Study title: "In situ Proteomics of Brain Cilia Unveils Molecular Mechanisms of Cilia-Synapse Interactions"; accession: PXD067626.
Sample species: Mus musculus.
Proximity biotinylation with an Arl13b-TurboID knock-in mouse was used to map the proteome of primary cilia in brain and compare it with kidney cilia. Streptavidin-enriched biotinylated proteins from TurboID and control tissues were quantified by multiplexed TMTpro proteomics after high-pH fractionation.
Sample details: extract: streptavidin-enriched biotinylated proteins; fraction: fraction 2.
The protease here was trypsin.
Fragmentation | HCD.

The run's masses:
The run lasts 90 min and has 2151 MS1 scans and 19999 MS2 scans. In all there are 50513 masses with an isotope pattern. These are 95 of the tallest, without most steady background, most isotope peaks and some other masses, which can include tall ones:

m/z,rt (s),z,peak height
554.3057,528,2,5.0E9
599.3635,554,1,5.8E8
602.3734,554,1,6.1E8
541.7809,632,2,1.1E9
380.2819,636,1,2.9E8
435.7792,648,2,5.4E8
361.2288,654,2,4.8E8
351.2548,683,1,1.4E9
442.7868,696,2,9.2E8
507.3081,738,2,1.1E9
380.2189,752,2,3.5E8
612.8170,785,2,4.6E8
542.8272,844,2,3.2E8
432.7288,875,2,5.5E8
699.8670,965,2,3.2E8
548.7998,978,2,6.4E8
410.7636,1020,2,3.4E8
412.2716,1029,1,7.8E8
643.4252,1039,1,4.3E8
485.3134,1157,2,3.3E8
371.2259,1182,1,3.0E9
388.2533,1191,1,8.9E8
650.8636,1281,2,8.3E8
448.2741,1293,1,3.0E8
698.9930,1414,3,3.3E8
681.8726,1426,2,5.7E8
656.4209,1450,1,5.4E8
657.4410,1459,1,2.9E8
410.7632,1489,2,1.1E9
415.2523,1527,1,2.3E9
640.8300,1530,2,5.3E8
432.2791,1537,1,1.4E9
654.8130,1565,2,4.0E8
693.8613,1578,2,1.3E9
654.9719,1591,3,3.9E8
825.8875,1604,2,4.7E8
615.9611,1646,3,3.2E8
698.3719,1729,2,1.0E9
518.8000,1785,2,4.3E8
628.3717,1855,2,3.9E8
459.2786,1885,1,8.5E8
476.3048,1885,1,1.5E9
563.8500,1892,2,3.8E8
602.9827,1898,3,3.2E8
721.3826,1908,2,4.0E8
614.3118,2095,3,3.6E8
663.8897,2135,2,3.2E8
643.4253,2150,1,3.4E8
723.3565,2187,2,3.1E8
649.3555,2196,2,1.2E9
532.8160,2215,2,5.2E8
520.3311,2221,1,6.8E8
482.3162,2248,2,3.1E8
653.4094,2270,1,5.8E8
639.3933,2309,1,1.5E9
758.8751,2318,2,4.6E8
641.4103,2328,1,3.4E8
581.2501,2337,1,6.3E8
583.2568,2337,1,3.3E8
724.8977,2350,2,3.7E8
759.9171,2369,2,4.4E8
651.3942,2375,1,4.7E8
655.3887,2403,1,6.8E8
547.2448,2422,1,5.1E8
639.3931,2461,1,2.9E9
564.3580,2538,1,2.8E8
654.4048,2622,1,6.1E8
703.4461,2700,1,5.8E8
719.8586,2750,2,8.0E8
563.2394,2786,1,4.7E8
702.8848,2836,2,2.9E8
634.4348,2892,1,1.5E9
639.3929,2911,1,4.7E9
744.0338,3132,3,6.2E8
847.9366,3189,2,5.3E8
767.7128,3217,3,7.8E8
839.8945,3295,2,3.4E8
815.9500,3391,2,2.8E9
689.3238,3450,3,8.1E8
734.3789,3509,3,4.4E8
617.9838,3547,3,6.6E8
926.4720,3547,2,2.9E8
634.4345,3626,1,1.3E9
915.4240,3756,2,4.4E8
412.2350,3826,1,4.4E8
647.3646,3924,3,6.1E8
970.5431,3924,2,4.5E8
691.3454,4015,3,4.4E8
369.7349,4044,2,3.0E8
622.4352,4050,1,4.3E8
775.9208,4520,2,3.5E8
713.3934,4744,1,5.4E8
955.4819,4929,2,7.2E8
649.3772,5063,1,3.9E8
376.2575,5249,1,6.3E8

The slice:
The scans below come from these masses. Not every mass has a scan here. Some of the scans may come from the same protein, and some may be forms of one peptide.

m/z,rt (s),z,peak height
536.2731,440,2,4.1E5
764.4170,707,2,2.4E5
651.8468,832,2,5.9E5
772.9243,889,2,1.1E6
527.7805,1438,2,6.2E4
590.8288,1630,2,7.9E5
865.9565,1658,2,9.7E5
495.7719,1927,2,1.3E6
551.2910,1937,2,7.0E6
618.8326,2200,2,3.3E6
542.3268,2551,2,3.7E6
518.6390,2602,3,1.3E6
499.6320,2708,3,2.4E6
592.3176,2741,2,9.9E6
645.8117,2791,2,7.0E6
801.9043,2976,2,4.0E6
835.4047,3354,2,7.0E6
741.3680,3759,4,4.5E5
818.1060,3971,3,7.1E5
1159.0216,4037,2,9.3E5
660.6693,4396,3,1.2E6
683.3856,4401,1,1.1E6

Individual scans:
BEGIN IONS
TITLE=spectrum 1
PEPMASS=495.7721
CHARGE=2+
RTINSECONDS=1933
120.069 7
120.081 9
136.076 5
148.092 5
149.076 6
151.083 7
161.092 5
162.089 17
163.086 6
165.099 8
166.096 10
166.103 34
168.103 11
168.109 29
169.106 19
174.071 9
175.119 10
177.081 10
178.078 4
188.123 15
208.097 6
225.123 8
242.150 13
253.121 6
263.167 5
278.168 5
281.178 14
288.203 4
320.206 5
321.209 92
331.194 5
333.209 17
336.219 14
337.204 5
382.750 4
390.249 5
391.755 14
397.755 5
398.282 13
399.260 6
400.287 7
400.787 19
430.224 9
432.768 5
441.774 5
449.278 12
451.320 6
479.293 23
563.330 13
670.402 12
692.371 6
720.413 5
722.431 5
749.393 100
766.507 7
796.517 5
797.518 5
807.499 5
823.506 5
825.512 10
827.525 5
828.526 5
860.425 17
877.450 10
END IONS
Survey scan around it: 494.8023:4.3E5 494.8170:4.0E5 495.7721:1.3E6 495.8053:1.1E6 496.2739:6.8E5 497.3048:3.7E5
Plausible peptides: no peptide assigned

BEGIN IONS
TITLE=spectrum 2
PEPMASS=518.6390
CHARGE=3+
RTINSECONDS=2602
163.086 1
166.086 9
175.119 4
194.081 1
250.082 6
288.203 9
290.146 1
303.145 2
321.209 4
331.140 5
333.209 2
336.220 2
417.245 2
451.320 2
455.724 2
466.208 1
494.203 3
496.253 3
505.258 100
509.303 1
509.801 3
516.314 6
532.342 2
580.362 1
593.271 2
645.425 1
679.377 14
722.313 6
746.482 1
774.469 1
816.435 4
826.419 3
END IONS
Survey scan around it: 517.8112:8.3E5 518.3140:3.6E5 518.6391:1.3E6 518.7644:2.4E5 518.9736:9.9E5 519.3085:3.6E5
Plausible peptides:
* (tmtpro)-QVIEEAEK(tmtpro) 90%
Source protein: Diacylglycerol kinase eta (Dgkh, D3YXJ0)
Assignments: 532.34 -> b2, 451.32 -> y1, 645.43 -> b3, 774.47 -> b4, 580.36 -> y2

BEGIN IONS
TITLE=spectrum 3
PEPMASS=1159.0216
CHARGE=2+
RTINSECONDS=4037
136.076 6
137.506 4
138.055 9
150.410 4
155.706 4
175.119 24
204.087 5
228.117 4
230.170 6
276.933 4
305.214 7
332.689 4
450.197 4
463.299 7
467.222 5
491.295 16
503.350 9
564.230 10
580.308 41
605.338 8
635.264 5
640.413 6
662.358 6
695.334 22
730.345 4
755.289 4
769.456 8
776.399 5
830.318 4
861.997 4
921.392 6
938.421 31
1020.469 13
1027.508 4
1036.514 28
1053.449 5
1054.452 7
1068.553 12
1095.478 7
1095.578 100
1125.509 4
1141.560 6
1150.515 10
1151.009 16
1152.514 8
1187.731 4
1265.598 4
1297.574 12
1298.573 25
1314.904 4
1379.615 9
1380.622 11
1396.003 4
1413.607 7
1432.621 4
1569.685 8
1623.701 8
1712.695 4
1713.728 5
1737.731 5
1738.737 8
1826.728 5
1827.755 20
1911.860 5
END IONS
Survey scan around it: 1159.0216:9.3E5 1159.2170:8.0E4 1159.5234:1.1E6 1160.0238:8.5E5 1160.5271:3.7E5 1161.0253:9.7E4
Plausible peptides:
* (tmtpro)-WNGNEDMIDQDDLYER 99%
Source protein: Prenylcysteine oxidase 1 (Pcyox1, Q9CQF9)
Assignments: 580.31 -> y4, 938.42 -> y7, 175.12 -> y1, 695.33 -> y5, 1151.01 -> prec-NH3(2+) 13C, 491.30 -> b1, 1020.47 -> b6, 1297.57 -> y10, 1380.62 -> b9 13C, 1150.52 -> prec-NH3(2+), 1379.62 -> b9, 1738.74 -> b12 13C, 605.34 -> b2, 305.21 -> whole tag, 463.30 -> a1, 1054.45 -> y8 13C, 921.39 -> y7-NH3, 662.36 -> b3, 136.08 -> immonium Y, 1826.73 -> y15, 1737.73 -> b12, 1053.45 -> y8, 776.40 -> b4, 467.22 -> y3, 1712.70 -> y14, 450.20 -> y3-NH3

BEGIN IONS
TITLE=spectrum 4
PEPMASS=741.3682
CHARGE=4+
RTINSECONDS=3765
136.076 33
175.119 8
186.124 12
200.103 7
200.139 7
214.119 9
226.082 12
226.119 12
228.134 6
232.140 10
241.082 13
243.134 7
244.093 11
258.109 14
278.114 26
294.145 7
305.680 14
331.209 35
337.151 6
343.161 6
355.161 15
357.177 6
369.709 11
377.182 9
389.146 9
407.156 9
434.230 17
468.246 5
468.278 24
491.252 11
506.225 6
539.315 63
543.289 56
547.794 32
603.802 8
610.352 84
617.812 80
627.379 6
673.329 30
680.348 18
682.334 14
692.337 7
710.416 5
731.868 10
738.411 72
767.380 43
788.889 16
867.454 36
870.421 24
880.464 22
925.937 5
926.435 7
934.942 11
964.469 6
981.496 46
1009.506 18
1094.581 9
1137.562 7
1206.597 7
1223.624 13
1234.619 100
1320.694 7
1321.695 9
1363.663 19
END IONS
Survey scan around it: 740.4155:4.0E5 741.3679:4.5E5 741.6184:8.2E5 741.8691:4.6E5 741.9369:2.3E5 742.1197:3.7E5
Plausible peptides:
* (tmtpro)-YAAQENLEYNVEPQEISHPDVGR 99%
Source protein: F-box only protein 21 (Fbxo21, Q8VDH1)
Assignments: 1234.62 -> y11, 610.35 -> b3, 617.81 -> y11(2+), 738.41 -> b4, 539.32 -> b2, 543.29 -> y5, 981.50 -> b6, 767.38 -> y7, 867.45 -> b5, 331.21 -> y3, 136.08 -> immonium Y, 673.33 -> y12-H2O(2+), 278.11 -> internal-YN, 870.42 -> y15(2+), 468.28 -> b1, 880.46 -> y8, 1363.66 -> y12, 680.35 -> y6, 1009.51 -> y9, 788.89 -> y14(2+), 355.16 -> internal-EPQ, 682.33 -> y12(2+), 258.11 -> internal-QE, 1223.62 -> b8, 186.12 -> internal-NV-CO, 226.12 -> internal-PQ, 226.08 -> internal-EN-H2O, 244.09 -> internal-EN, 934.94 -> y16(2+), 232.14 -> y2, 731.87 -> y13(2+), 377.18 -> internal-YNV, 214.12 -> internal-NV, 407.16 -> internal-EYN, 1094.58 -> b7, 389.15 -> internal-EYN-H2O, 175.12 -> y1, 1206.60 -> b8-NH3, 243.13 -> internal-LE, 200.14 -> internal-NL-CO, 926.44 -> y16-NH3(2+), 200.10 -> internal-AQ, 1137.56 -> y10, 692.34 -> internal-PQEISH, 337.15 -> internal-EPQ-H2O, 357.18 -> internal-ENL, 506.23 -> internal-EYNV, 228.13 -> internal-NL, 343.16 -> internal-NVE, 964.47 -> b6-NH3, 468.25 -> internal-PQEI, 925.94 -> y16-H2O(2+), 710.42 -> a4

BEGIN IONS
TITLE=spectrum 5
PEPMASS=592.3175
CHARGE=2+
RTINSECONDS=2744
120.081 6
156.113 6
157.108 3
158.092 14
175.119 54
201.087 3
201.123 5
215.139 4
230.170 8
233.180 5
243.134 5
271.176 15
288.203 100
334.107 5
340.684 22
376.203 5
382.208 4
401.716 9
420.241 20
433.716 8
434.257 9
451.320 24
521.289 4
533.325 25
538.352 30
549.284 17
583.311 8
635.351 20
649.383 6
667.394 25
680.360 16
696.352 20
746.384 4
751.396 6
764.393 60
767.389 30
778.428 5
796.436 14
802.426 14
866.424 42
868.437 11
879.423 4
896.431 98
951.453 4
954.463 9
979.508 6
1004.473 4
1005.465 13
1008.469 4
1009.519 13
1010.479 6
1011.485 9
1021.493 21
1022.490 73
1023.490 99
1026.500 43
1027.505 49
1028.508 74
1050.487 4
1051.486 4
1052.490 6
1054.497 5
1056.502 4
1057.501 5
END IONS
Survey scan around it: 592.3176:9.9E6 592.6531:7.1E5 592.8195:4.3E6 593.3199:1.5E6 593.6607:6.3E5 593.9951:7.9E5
Plausible peptides:
* (tmtpro)-DEFAELR 99%
Source protein: Dual specificity calcium/calmodulin-dependent 3',5'-cyclic nucleotide phosphodiesterase 1B (Pde1b, Q01065)
Assignments: 288.20 -> y2, 896.43 -> b5, 764.39 -> y6, 175.12 -> y1, 767.39 -> b4, 696.35 -> b3, 635.35 -> y5, 420.24 -> b1, 549.28 -> b2, 271.18 -> y2-NH3, 158.09 -> y1-NH3, 1009.52 -> b6, 868.44 -> a5, 583.31 -> prec-H2O(2+), 120.08 -> immonium F, 746.38 -> y6-H2O, 521.29 -> a2, 157.11 -> y1-H2O
Apparently also in the isolation window: (tmtpro)-EVM(ox)ADLEESK(tmtpro) [z=3] - 451.32 -> y1, 533.33 -> b2, 538.35 -> y2, 667.39 -> y3, 680.36 -> b3, 751.40 -> b4, 796.44 -> y4, 866.42 -> b5, 979.51 -> b6

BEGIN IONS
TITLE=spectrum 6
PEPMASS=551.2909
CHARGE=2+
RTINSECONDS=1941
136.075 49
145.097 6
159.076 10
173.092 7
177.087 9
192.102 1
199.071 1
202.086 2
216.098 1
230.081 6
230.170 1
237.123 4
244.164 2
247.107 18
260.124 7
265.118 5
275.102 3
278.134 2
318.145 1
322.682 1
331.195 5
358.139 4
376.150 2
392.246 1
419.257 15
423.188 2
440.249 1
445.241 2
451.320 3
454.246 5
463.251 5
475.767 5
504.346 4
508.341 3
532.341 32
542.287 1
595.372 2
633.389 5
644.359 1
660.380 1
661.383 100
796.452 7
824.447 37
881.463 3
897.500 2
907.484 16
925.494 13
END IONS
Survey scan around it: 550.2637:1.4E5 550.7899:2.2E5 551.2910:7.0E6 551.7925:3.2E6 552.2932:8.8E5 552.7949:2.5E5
Plausible peptides:
* (tmtpro)-NLEYTAS 98%
Source protein: Dual specificity calcium/calmodulin-dependent 3',5'-cyclic nucleotide phosphodiesterase 1B (Pde1b, Q01065)
Assignments: 661.38 -> b3, 136.08 -> immonium Y, 824.45 -> b4, 532.34 -> b2, 247.11 -> internal-YT-H2O, 907.48 -> b5-H2O, 419.26 -> b1, 925.49 -> b5, 159.08 -> y2-H2O, 177.09 -> y2, 260.12 -> y3-H2O, 173.09 -> internal-TA, 796.45 -> a4, 145.10 -> internal-TA-CO, 265.12 -> internal-YT, 633.39 -> a3, 237.12 -> internal-YT-CO, 504.35 -> a2, 278.13 -> y3, 897.50 -> a5, 423.19 -> y4-H2O, 644.36 -> b3-NH3, 542.29 -> prec-H2O(2+)

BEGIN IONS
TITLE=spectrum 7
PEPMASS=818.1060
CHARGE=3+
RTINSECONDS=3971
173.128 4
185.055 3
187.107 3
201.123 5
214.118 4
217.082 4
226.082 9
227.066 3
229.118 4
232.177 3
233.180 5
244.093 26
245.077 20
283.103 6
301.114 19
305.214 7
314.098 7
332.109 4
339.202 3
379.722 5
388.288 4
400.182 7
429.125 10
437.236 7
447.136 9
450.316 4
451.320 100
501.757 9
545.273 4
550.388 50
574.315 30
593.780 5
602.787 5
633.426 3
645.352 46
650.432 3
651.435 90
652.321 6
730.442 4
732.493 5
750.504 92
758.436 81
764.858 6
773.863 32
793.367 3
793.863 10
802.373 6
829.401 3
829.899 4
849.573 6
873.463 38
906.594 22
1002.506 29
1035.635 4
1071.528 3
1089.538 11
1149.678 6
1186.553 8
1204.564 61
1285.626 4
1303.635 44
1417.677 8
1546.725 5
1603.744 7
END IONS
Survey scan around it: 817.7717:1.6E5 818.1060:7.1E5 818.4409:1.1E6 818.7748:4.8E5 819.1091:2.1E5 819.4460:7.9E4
Plausible peptides:
* (tmtpro)-PGDAIDESDVNEGVVTVK(tmtpro) 99%
Source protein: Spatacsin (Spg11, Q3UHA3)
Assignments: 451.32 -> y1, 750.50 -> y4, 651.44 -> y3, 758.44 -> b5, 1204.56 -> b9, 550.39 -> y2, 645.35 -> b4, 1303.64 -> b10, 873.46 -> b6, 574.32 -> b3, 1002.51 -> b7, 244.09 -> internal-NE, 906.59 -> y6, 245.08 -> internal-DE, 301.11 -> internal-NEG, 1089.54 -> b8, 226.08 -> internal-NE-H2O, 447.14 -> internal-DESD, 1417.68 -> b11, 1186.55 -> b9-H2O, 400.18 -> internal-VNEG, 1603.74 -> b13, 305.21 -> whole tag, 314.10 -> internal-DES-H2O, 1149.68 -> y8, 283.10 -> internal-NEG-H2O, 849.57 -> y5, 1546.73 -> b12, 201.12 -> internal-VT, 732.49 -> y4-H2O, 1035.64 -> y7, 730.44 -> a5, 217.08 -> internal-ES, 214.12 -> internal-VN, 173.13 -> internal-VT-CO, 1285.63 -> b10-H2O, 332.11 -> internal-DES, 229.12 -> internal-ID, 1071.53 -> b8-H2O, 633.43 -> y3-H2O, 227.07 -> internal-DE-H2O

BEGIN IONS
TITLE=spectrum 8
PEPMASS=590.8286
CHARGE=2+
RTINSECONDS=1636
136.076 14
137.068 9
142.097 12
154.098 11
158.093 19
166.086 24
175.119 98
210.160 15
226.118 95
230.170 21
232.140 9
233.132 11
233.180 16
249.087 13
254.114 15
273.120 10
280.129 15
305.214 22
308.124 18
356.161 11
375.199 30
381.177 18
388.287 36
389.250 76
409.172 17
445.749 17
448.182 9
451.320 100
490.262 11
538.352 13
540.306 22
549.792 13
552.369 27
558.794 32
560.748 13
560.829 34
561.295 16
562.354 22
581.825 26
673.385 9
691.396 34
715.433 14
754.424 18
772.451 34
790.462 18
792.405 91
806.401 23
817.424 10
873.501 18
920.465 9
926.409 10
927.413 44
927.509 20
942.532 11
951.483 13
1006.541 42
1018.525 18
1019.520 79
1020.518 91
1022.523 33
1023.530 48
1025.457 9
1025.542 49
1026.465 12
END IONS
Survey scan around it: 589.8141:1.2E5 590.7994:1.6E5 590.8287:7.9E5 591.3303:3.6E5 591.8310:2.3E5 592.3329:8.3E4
Plausible peptides:
* (tmtpro)-GISEVTDR 90%
Source protein: Isoform 2 of Sodium/calcium exchanger 3 (Slc8a3, S4R2P9-2) (or a close relative)
Assignments: 175.12 -> y1, 1006.54 -> b7, 691.40 -> b4, 772.45 -> b5-H2O, 581.83 -> prec-H2O(2+), 305.21 -> whole tag, 562.35 -> b3, 158.09 -> y1-NH3, 790.46 -> b5, 873.50 -> b6-H2O, 490.26 -> y4, 273.12 -> y2-NH3, 673.39 -> b4-H2O

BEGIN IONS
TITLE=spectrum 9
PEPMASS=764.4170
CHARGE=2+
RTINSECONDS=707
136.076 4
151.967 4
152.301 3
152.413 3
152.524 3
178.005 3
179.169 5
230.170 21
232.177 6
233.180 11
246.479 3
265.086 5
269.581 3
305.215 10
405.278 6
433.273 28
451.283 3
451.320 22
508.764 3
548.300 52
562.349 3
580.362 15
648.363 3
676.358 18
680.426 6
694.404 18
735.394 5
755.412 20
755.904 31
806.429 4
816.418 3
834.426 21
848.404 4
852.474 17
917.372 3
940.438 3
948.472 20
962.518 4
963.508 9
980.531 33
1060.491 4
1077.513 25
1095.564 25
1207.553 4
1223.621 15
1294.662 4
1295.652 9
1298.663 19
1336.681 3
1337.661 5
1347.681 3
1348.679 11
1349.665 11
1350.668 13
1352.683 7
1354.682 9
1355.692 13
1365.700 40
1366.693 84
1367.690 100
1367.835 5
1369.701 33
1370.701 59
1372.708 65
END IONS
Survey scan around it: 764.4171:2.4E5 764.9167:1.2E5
Plausible peptides:
* (tmtpro)-QDQSANEK(tmtpro) 99%
Source protein: Gamma-aminobutyric acid receptor subunit beta-1 (Gabrb1, P50571)
Assignments: 548.30 -> b2, 980.53 -> y6, 755.90 -> prec-NH3(2+), 433.27 -> b1, 1077.51 -> b7, 1095.56 -> y7, 451.32 -> y1, 834.43 -> b5, 755.41 -> prec-H2O(2+), 948.47 -> b6, 694.40 -> y3, 676.36 -> b3, 852.47 -> y5, 580.36 -> y2, 305.22 -> whole tag, 963.51 -> y6-NH3, 405.28 -> a1, 962.52 -> y6-H2O, 1060.49 -> b7-NH3, 806.43 -> a5, 816.42 -> b5-H2O, 648.36 -> a3, 562.35 -> y2-H2O

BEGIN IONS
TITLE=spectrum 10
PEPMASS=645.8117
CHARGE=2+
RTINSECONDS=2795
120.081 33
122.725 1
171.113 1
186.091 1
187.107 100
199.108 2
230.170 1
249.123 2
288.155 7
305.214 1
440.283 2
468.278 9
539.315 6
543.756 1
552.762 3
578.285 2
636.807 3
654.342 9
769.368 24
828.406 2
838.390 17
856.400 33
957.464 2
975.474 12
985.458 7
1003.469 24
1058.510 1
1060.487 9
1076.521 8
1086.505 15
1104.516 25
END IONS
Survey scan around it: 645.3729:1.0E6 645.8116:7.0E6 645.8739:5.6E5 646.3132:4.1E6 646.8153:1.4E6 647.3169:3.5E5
Plausible peptides:
* (tmtpro)-YADDSFTPA 99%
Source protein: Ras-related protein Rab-3A (Rab3a, P63011) (or a close relative)
Assignments: 187.11 -> y2, 856.40 -> b5, 120.08 -> immonium F, 1104.52 -> b7, 1003.47 -> b6, 769.37 -> b4, 838.39 -> b5-H2O, 1086.51 -> b7-H2O, 975.47 -> a6, 654.34 -> b3, 468.28 -> b1, 1076.52 -> a7, 985.46 -> b6-H2O, 288.16 -> y3, 539.32 -> b2, 636.81 -> prec-H2O(2+), 828.41 -> a5, 440.28 -> a1, 249.12 -> internal-FT, 199.11 -> internal-TP, 171.11 -> internal-TP-CO, 305.21 -> whole tag

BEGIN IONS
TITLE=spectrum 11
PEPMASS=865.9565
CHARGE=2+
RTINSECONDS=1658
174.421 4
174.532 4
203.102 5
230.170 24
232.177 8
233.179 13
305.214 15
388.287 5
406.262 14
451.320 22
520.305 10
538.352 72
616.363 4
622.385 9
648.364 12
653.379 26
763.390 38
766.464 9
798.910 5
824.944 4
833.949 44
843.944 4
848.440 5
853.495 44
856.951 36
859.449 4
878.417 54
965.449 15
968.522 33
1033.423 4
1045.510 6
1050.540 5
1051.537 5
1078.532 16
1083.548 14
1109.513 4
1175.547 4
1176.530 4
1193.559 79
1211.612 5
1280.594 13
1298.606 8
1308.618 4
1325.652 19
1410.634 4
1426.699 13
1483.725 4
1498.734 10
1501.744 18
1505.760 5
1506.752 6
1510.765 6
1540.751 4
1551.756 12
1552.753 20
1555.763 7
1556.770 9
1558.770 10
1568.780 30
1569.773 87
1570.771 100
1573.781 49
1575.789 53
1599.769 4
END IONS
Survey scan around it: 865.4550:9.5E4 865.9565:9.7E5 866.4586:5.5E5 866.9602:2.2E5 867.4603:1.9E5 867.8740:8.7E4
Plausible peptides:
* (tmtpro)-TNQDDSLDSK(tmtpro) 99%
Source protein: Protein sel-1 homolog 1 (Sel1l, Q9Z2G6)
Assignments: 1193.56 -> b8, 538.35 -> y2, 878.42 -> b5, 853.50 -> y5, 763.39 -> b4, 856.95 -> prec-H2O(2+), 968.52 -> y6, 653.38 -> y3, 451.32 -> y1, 1325.65 -> y9, 1078.53 -> b7, 305.21 -> whole tag, 965.45 -> b6, 1083.55 -> y7, 406.26 -> b1, 1280.59 -> b9, 648.36 -> b3, 520.31 -> b2, 766.46 -> y4, 1051.54 -> a7 13C, 1050.54 -> a7, 1211.61 -> y8, 1176.53 -> b8-NH3, 1175.55 -> b8-H2O, 1308.62 -> y9-NH3

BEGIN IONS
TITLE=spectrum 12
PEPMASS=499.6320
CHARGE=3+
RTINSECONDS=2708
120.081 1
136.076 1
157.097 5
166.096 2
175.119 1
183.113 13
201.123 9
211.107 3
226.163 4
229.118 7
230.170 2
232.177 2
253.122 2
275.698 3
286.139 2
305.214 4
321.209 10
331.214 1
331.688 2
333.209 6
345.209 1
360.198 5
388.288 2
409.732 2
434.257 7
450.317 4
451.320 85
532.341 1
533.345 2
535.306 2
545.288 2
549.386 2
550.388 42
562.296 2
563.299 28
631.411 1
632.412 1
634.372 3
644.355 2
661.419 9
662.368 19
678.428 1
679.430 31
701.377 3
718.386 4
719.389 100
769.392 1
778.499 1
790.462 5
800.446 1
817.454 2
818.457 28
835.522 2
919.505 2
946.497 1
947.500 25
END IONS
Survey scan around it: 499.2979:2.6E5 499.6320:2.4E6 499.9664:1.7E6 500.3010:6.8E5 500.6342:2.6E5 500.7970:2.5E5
Plausible peptides:
* (tmtpro)-EEVGVEVK(tmtpro) 99%
Source protein: F-box only protein 21 (Fbxo21, Q8VDH1)
Assignments: 719.39 -> b4, 451.32 -> y1, 550.39 -> y2, 679.43 -> y3, 563.30 -> b2, 818.46 -> b5, 947.50 -> b6, 662.37 -> b3, 661.42 -> y3-H2O, 201.12 -> internal-EV-CO, 434.26 -> b1, 229.12 -> internal-EV, 790.46 -> a5, 157.10 -> internal-VG, 305.21 -> whole tag, 226.16 -> y1(2+), 634.37 -> a3, 275.70 -> y2(2+), 701.38 -> b4-H2O, 211.11 -> internal-EV-H2O, 545.29 -> b2-H2O, 835.52 -> y5, 286.14 -> internal-EVG, 535.31 -> a2, 919.51 -> a6, 644.36 -> b3-H2O, 800.45 -> b5-H2O, 778.50 -> y4, 331.21 -> y3-H2O(2+)

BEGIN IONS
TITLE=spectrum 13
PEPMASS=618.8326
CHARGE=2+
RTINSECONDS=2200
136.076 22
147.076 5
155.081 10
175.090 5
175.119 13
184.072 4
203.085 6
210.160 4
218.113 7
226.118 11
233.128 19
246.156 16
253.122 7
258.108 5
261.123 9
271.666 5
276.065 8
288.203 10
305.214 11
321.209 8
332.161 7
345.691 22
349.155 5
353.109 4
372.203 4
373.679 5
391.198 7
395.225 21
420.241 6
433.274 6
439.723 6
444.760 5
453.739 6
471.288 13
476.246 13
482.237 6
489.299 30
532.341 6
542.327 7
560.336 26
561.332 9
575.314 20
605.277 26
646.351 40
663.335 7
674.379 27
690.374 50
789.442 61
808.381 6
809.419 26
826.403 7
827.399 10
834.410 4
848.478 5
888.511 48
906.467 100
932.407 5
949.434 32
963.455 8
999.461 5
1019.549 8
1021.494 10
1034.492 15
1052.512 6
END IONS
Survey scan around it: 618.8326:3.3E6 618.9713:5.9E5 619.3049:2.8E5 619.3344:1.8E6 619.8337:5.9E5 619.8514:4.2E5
Plausible peptides:
* (tmtpro)-QQEVVMAGA 99%
Source protein: Golgi resident protein GCP60 (Acbd3, Q8BMP6)
Assignments: 789.44 -> b4, 690.37 -> b3, 888.51 -> b5, 305.21 -> whole tag, 561.33 -> b2, 1019.55 -> b6, 218.11 -> y3, 433.27 -> b1, 147.08 -> y2, 349.16 -> y4

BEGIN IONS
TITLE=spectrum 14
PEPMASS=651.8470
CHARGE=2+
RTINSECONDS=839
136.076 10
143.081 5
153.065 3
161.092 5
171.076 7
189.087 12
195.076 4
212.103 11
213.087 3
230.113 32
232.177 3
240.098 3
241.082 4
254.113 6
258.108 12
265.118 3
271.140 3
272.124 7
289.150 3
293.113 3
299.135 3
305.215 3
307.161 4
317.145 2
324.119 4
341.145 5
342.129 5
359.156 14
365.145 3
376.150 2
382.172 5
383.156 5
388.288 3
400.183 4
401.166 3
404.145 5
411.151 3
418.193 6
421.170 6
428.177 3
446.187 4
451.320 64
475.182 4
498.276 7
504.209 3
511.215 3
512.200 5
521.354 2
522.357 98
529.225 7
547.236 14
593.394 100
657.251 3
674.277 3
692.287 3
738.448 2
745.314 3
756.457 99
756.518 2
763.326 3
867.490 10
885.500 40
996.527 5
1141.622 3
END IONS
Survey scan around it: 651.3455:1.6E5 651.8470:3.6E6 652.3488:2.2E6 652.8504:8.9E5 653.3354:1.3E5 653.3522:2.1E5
Plausible peptides:
* TSTQEYAAK(tmtpro) 99%
Source protein: Calcium/calmodulin-dependent protein kinase type II subunit gamma (Camk2g, Q923T9)
Assignments: 593.39 -> y3, 756.46 -> y4, 522.36 -> y2, 451.32 -> y1, 885.50 -> y5, 230.11 -> internal-TQ, 547.24 -> b5, 359.16 -> internal-TQE, 189.09 -> b2, 258.11 -> internal-QE, 212.10 -> internal-TQ-H2O, 136.08 -> immonium Y, 867.49 -> y5-H2O, 171.08 -> b2-H2O, 498.28 -> y6-H2O(2+), 529.23 -> b5-H2O, 272.12 -> b3-H2O, 418.19 -> b4, 421.17 -> internal-QEY, 341.15 -> internal-TQE-H2O, 996.53 -> y6-NH3, 161.09 -> a2, 143.08 -> internal-AA, 400.18 -> b4-H2O, 446.19 -> internal-STQE, 692.29 -> b6-H2O, 763.33 -> b7-H2O, 265.12 -> internal-EY-CO, 401.17 -> b4-NH3, 299.14 -> internal-STQ-H2O, 305.22 -> whole tag, 293.11 -> internal-EY, 240.10 -> internal-QE-H2O, 317.15 -> internal-STQ, 738.45 -> y4-H2O

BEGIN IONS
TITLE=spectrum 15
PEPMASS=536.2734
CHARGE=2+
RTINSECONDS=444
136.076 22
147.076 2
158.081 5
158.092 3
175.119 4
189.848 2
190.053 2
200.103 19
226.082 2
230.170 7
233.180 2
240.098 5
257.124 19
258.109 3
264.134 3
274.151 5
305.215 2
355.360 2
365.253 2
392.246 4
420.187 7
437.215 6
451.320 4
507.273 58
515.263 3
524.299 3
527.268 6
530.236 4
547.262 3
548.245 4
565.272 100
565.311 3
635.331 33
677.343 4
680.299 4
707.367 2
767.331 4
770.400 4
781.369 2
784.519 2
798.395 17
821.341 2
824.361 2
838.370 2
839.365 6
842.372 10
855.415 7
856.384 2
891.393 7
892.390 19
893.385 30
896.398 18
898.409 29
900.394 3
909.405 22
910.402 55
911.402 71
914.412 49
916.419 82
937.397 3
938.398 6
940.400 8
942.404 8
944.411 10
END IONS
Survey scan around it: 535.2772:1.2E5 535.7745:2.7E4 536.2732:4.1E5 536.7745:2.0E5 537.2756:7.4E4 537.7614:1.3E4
Plausible peptides: no confident match

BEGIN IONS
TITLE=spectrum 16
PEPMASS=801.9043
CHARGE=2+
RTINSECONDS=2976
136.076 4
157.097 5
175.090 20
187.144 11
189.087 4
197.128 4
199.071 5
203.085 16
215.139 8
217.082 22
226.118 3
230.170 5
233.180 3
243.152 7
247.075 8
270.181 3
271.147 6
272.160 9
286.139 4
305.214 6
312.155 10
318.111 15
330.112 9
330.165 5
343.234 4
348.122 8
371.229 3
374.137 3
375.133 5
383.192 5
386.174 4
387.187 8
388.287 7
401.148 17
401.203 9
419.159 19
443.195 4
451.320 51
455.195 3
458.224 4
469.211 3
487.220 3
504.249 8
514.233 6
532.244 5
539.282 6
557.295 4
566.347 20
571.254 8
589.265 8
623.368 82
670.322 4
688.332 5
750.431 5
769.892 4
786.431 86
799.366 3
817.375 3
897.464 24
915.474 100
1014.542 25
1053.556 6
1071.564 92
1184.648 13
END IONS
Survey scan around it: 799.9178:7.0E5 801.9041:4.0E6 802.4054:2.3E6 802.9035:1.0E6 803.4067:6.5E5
Plausible peptides:
* AMDTLGVEYGDK(tmtpro) 99%
Source protein: Guanine nucleotide-binding protein G(o) subunit alpha (Gnao1, P18872)
Assignments: 915.47 -> y5, 1071.56 -> y7, 786.43 -> y4, 623.37 -> y3, 451.32 -> y1, 1014.54 -> y6, 897.46 -> y5-H2O, 217.08 -> internal-DT, 566.35 -> y2, 175.09 -> a2, 419.16 -> b4, 401.15 -> b4-H2O, 203.09 -> b2, 318.11 -> b3, 1184.65 -> y8, 187.14 -> internal-TL-CO, 312.16 -> internal-DTL-H2O, 272.16 -> internal-TLG, 330.11 -> internal-MDT-H2O, 589.27 -> b6, 504.25 -> a5, 247.08 -> internal-MD, 348.12 -> internal-MDT, 571.25 -> b6-H2O, 215.14 -> internal-TL, 387.19 -> internal-DTLG, 514.23 -> b5-H2O, 305.21 -> whole tag, 1053.56 -> y7-H2O, 330.17 -> internal-DTL, 199.07 -> internal-DT-H2O, 688.33 -> b7, 532.24 -> b5, 157.10 -> internal-GV, 189.09 -> internal-DT-CO, 286.14 -> internal-GVE, 670.32 -> b7-H2O, 136.08 -> immonium Y, 197.13 -> internal-TL-H2O, 270.18 -> internal-LGV, 371.23 -> internal-TLGV, 799.37 -> b8-H2O, 817.38 -> b8

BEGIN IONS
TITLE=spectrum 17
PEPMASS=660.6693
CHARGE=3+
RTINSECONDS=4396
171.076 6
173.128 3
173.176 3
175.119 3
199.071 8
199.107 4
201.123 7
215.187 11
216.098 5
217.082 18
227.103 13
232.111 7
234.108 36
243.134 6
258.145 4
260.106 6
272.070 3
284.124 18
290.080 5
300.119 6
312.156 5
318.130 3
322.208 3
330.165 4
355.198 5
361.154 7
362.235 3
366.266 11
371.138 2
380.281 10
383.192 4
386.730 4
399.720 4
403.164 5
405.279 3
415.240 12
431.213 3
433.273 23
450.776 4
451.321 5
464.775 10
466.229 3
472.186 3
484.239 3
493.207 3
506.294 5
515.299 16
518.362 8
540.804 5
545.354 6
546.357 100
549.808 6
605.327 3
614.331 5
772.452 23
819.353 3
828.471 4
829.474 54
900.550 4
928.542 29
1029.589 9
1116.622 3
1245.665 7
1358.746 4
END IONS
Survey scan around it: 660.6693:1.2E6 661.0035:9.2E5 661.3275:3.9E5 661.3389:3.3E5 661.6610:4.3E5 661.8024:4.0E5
Plausible peptides:
* (tmtpro)-GALPEGVTSELEC(cam)VTN 99%
Source protein: Actin-binding protein WASF3 (Wasf3, Q8VHI6)
Assignments: 546.36 -> b3, 829.47 -> b6, 234.11 -> y2, 928.54 -> b7, 772.45 -> b5, 433.27 -> b2, 217.08 -> y2-NH3, 284.12 -> internal-PEG, 227.10 -> internal-PE, 1029.59 -> b8, 518.36 -> a3, 361.15 -> internal-C(cam)VT, 1245.67 -> b10, 201.12 -> internal-VT, 232.11 -> internal-C(cam)V-CO, 243.13 -> internal-EL, 260.11 -> internal-C(cam)V, 300.12 -> internal-TSE-H2O, 216.10 -> y2-H2O, 290.08 -> internal-EC(cam), 312.16 -> internal-SEL-H2O, 403.16 -> internal-LEC(cam), 199.11 -> internal-PE-CO, 258.15 -> internal-GVT, 900.55 -> a7, 1358.75 -> b11, 330.17 -> internal-SEL, 383.19 -> internal-PEGV, 318.13 -> internal-TSE, 493.21 -> y4, 405.28 -> a2, 272.07 -> internal-EC(cam)-H2O, 362.24 -> b1, 431.21 -> internal-TSEL, 484.24 -> internal-PEGVT, 173.13 -> internal-VT-CO, 1116.62 -> b9

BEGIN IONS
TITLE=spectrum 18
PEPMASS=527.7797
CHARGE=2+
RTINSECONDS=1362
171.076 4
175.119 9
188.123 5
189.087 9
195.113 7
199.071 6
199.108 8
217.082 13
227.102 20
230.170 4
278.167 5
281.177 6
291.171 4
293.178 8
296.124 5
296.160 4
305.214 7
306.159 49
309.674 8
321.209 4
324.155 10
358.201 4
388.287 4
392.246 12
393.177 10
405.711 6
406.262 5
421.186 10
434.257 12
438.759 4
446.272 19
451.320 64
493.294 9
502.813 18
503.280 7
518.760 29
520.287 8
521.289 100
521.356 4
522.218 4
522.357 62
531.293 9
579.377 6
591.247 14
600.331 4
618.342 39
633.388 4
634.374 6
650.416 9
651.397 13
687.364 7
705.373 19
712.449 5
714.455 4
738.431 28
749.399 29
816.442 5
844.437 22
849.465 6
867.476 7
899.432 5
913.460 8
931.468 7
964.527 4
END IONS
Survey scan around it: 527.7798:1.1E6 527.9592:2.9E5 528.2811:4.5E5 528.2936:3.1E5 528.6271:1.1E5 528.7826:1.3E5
Plausible peptides: unassigned

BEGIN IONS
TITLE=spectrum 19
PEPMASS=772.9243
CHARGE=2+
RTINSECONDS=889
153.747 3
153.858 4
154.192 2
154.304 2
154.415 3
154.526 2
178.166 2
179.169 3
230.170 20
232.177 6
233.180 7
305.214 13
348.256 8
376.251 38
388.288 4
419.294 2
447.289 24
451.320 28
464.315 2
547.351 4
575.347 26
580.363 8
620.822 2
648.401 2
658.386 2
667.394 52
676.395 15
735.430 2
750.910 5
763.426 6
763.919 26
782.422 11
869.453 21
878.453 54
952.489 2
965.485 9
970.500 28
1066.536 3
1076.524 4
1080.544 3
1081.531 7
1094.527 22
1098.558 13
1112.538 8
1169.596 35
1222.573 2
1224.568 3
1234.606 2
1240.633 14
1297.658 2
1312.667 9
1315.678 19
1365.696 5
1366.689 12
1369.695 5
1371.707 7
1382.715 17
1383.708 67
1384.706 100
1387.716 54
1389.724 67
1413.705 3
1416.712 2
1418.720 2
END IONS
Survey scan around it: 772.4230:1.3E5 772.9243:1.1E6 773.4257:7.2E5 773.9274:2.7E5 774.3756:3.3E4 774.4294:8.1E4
Plausible peptides:
* (tmtpro)-AAQTSDSEK(tmtpro) 99%
Source protein: Transaldolase (Taldo1, Q93092)
Assignments: 878.45 -> b6, 667.39 -> y3, 376.25 -> b1, 1169.60 -> y8, 970.50 -> y6, 451.32 -> y1, 763.92 -> prec-H2O(2+), 575.35 -> b3, 447.29 -> b2, 1094.53 -> b8, 869.45 -> y5, 676.40 -> b4, 1098.56 -> y7, 305.21 -> whole tag, 782.42 -> y4, 965.49 -> b7, 580.36 -> y2, 348.26 -> a1, 1081.53 -> y7-NH3, 763.43 -> b5, 547.35 -> a3, 1076.52 -> b8-H2O, 1066.54 -> a8, 1080.54 -> y7-H2O, 658.39 -> b4-H2O, 648.40 -> a4, 952.49 -> y6-H2O, 735.43 -> a5, 419.29 -> a2

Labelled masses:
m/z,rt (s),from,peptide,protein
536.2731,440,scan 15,no label,-
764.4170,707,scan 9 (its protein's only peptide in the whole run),(tmtpro)-QDQSANEK(tmtpro),Gabrb1 (rests on one peptide)
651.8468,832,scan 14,TSTQEYAAK(tmtpro),Camk2g
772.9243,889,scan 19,(tmtpro)-AAQTSDSEK(tmtpro),Taldo1
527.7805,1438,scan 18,no label,-
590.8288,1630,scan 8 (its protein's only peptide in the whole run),(tmtpro)-GISEVTDR,Slc8a3 (or a close relative) (rests on one peptide)
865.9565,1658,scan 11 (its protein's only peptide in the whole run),(tmtpro)-TNQDDSLDSK(tmtpro),Sel1l (rests on one peptide)
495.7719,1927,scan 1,no label,-
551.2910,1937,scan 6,(tmtpro)-NLEYTAS,Pde1b
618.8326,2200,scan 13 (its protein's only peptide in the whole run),(tmtpro)-QQEVVMAGA,Acbd3 (rests on one peptide)
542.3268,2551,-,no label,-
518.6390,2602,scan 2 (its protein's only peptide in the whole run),(tmtpro)-QVIEEAEK(tmtpro),Dgkh (rests on one peptide)
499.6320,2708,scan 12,(tmtpro)-EEVGVEVK(tmtpro),Fbxo21
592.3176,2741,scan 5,(tmtpro)-DEFAELR,Pde1b
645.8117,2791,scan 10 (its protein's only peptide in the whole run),(tmtpro)-YADDSFTPA,Rab3a (or a close relative) (rests on one peptide)
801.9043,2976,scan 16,AMDTLGVEYGDK(tmtpro),Gnao1
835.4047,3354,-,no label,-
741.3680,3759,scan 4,(tmtpro)-YAAQENLEYNVEPQEISHPDVGR,Fbxo21
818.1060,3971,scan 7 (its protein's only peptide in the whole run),(tmtpro)-PGDAIDESDVNEGVVTVK(tmtpro),Spg11 (rests on one peptide)
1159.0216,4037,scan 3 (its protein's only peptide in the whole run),(tmtpro)-WNGNEDMIDQDDLYER,Pcyox1 (rests on one peptide)
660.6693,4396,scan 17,(tmtpro)-GALPEGVTSELEC(cam)VTN,Wasf3
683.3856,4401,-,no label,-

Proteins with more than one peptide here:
- Scans 4 and 12: 2 peptides of F-box only protein 21 (Fbxo21, Q8VDH1). These scans cover residues 484-491 and 562-584 of its 627 residues.
- Scans 5 and 6: 2 peptides of Dual specificity calcium/calmodulin-dependent 3',5'-cyclic nucleotide phosphodiesterase 1B (Pde1b, Q01065). These scans cover residues 58-64 and 317-323 of its 535 residues.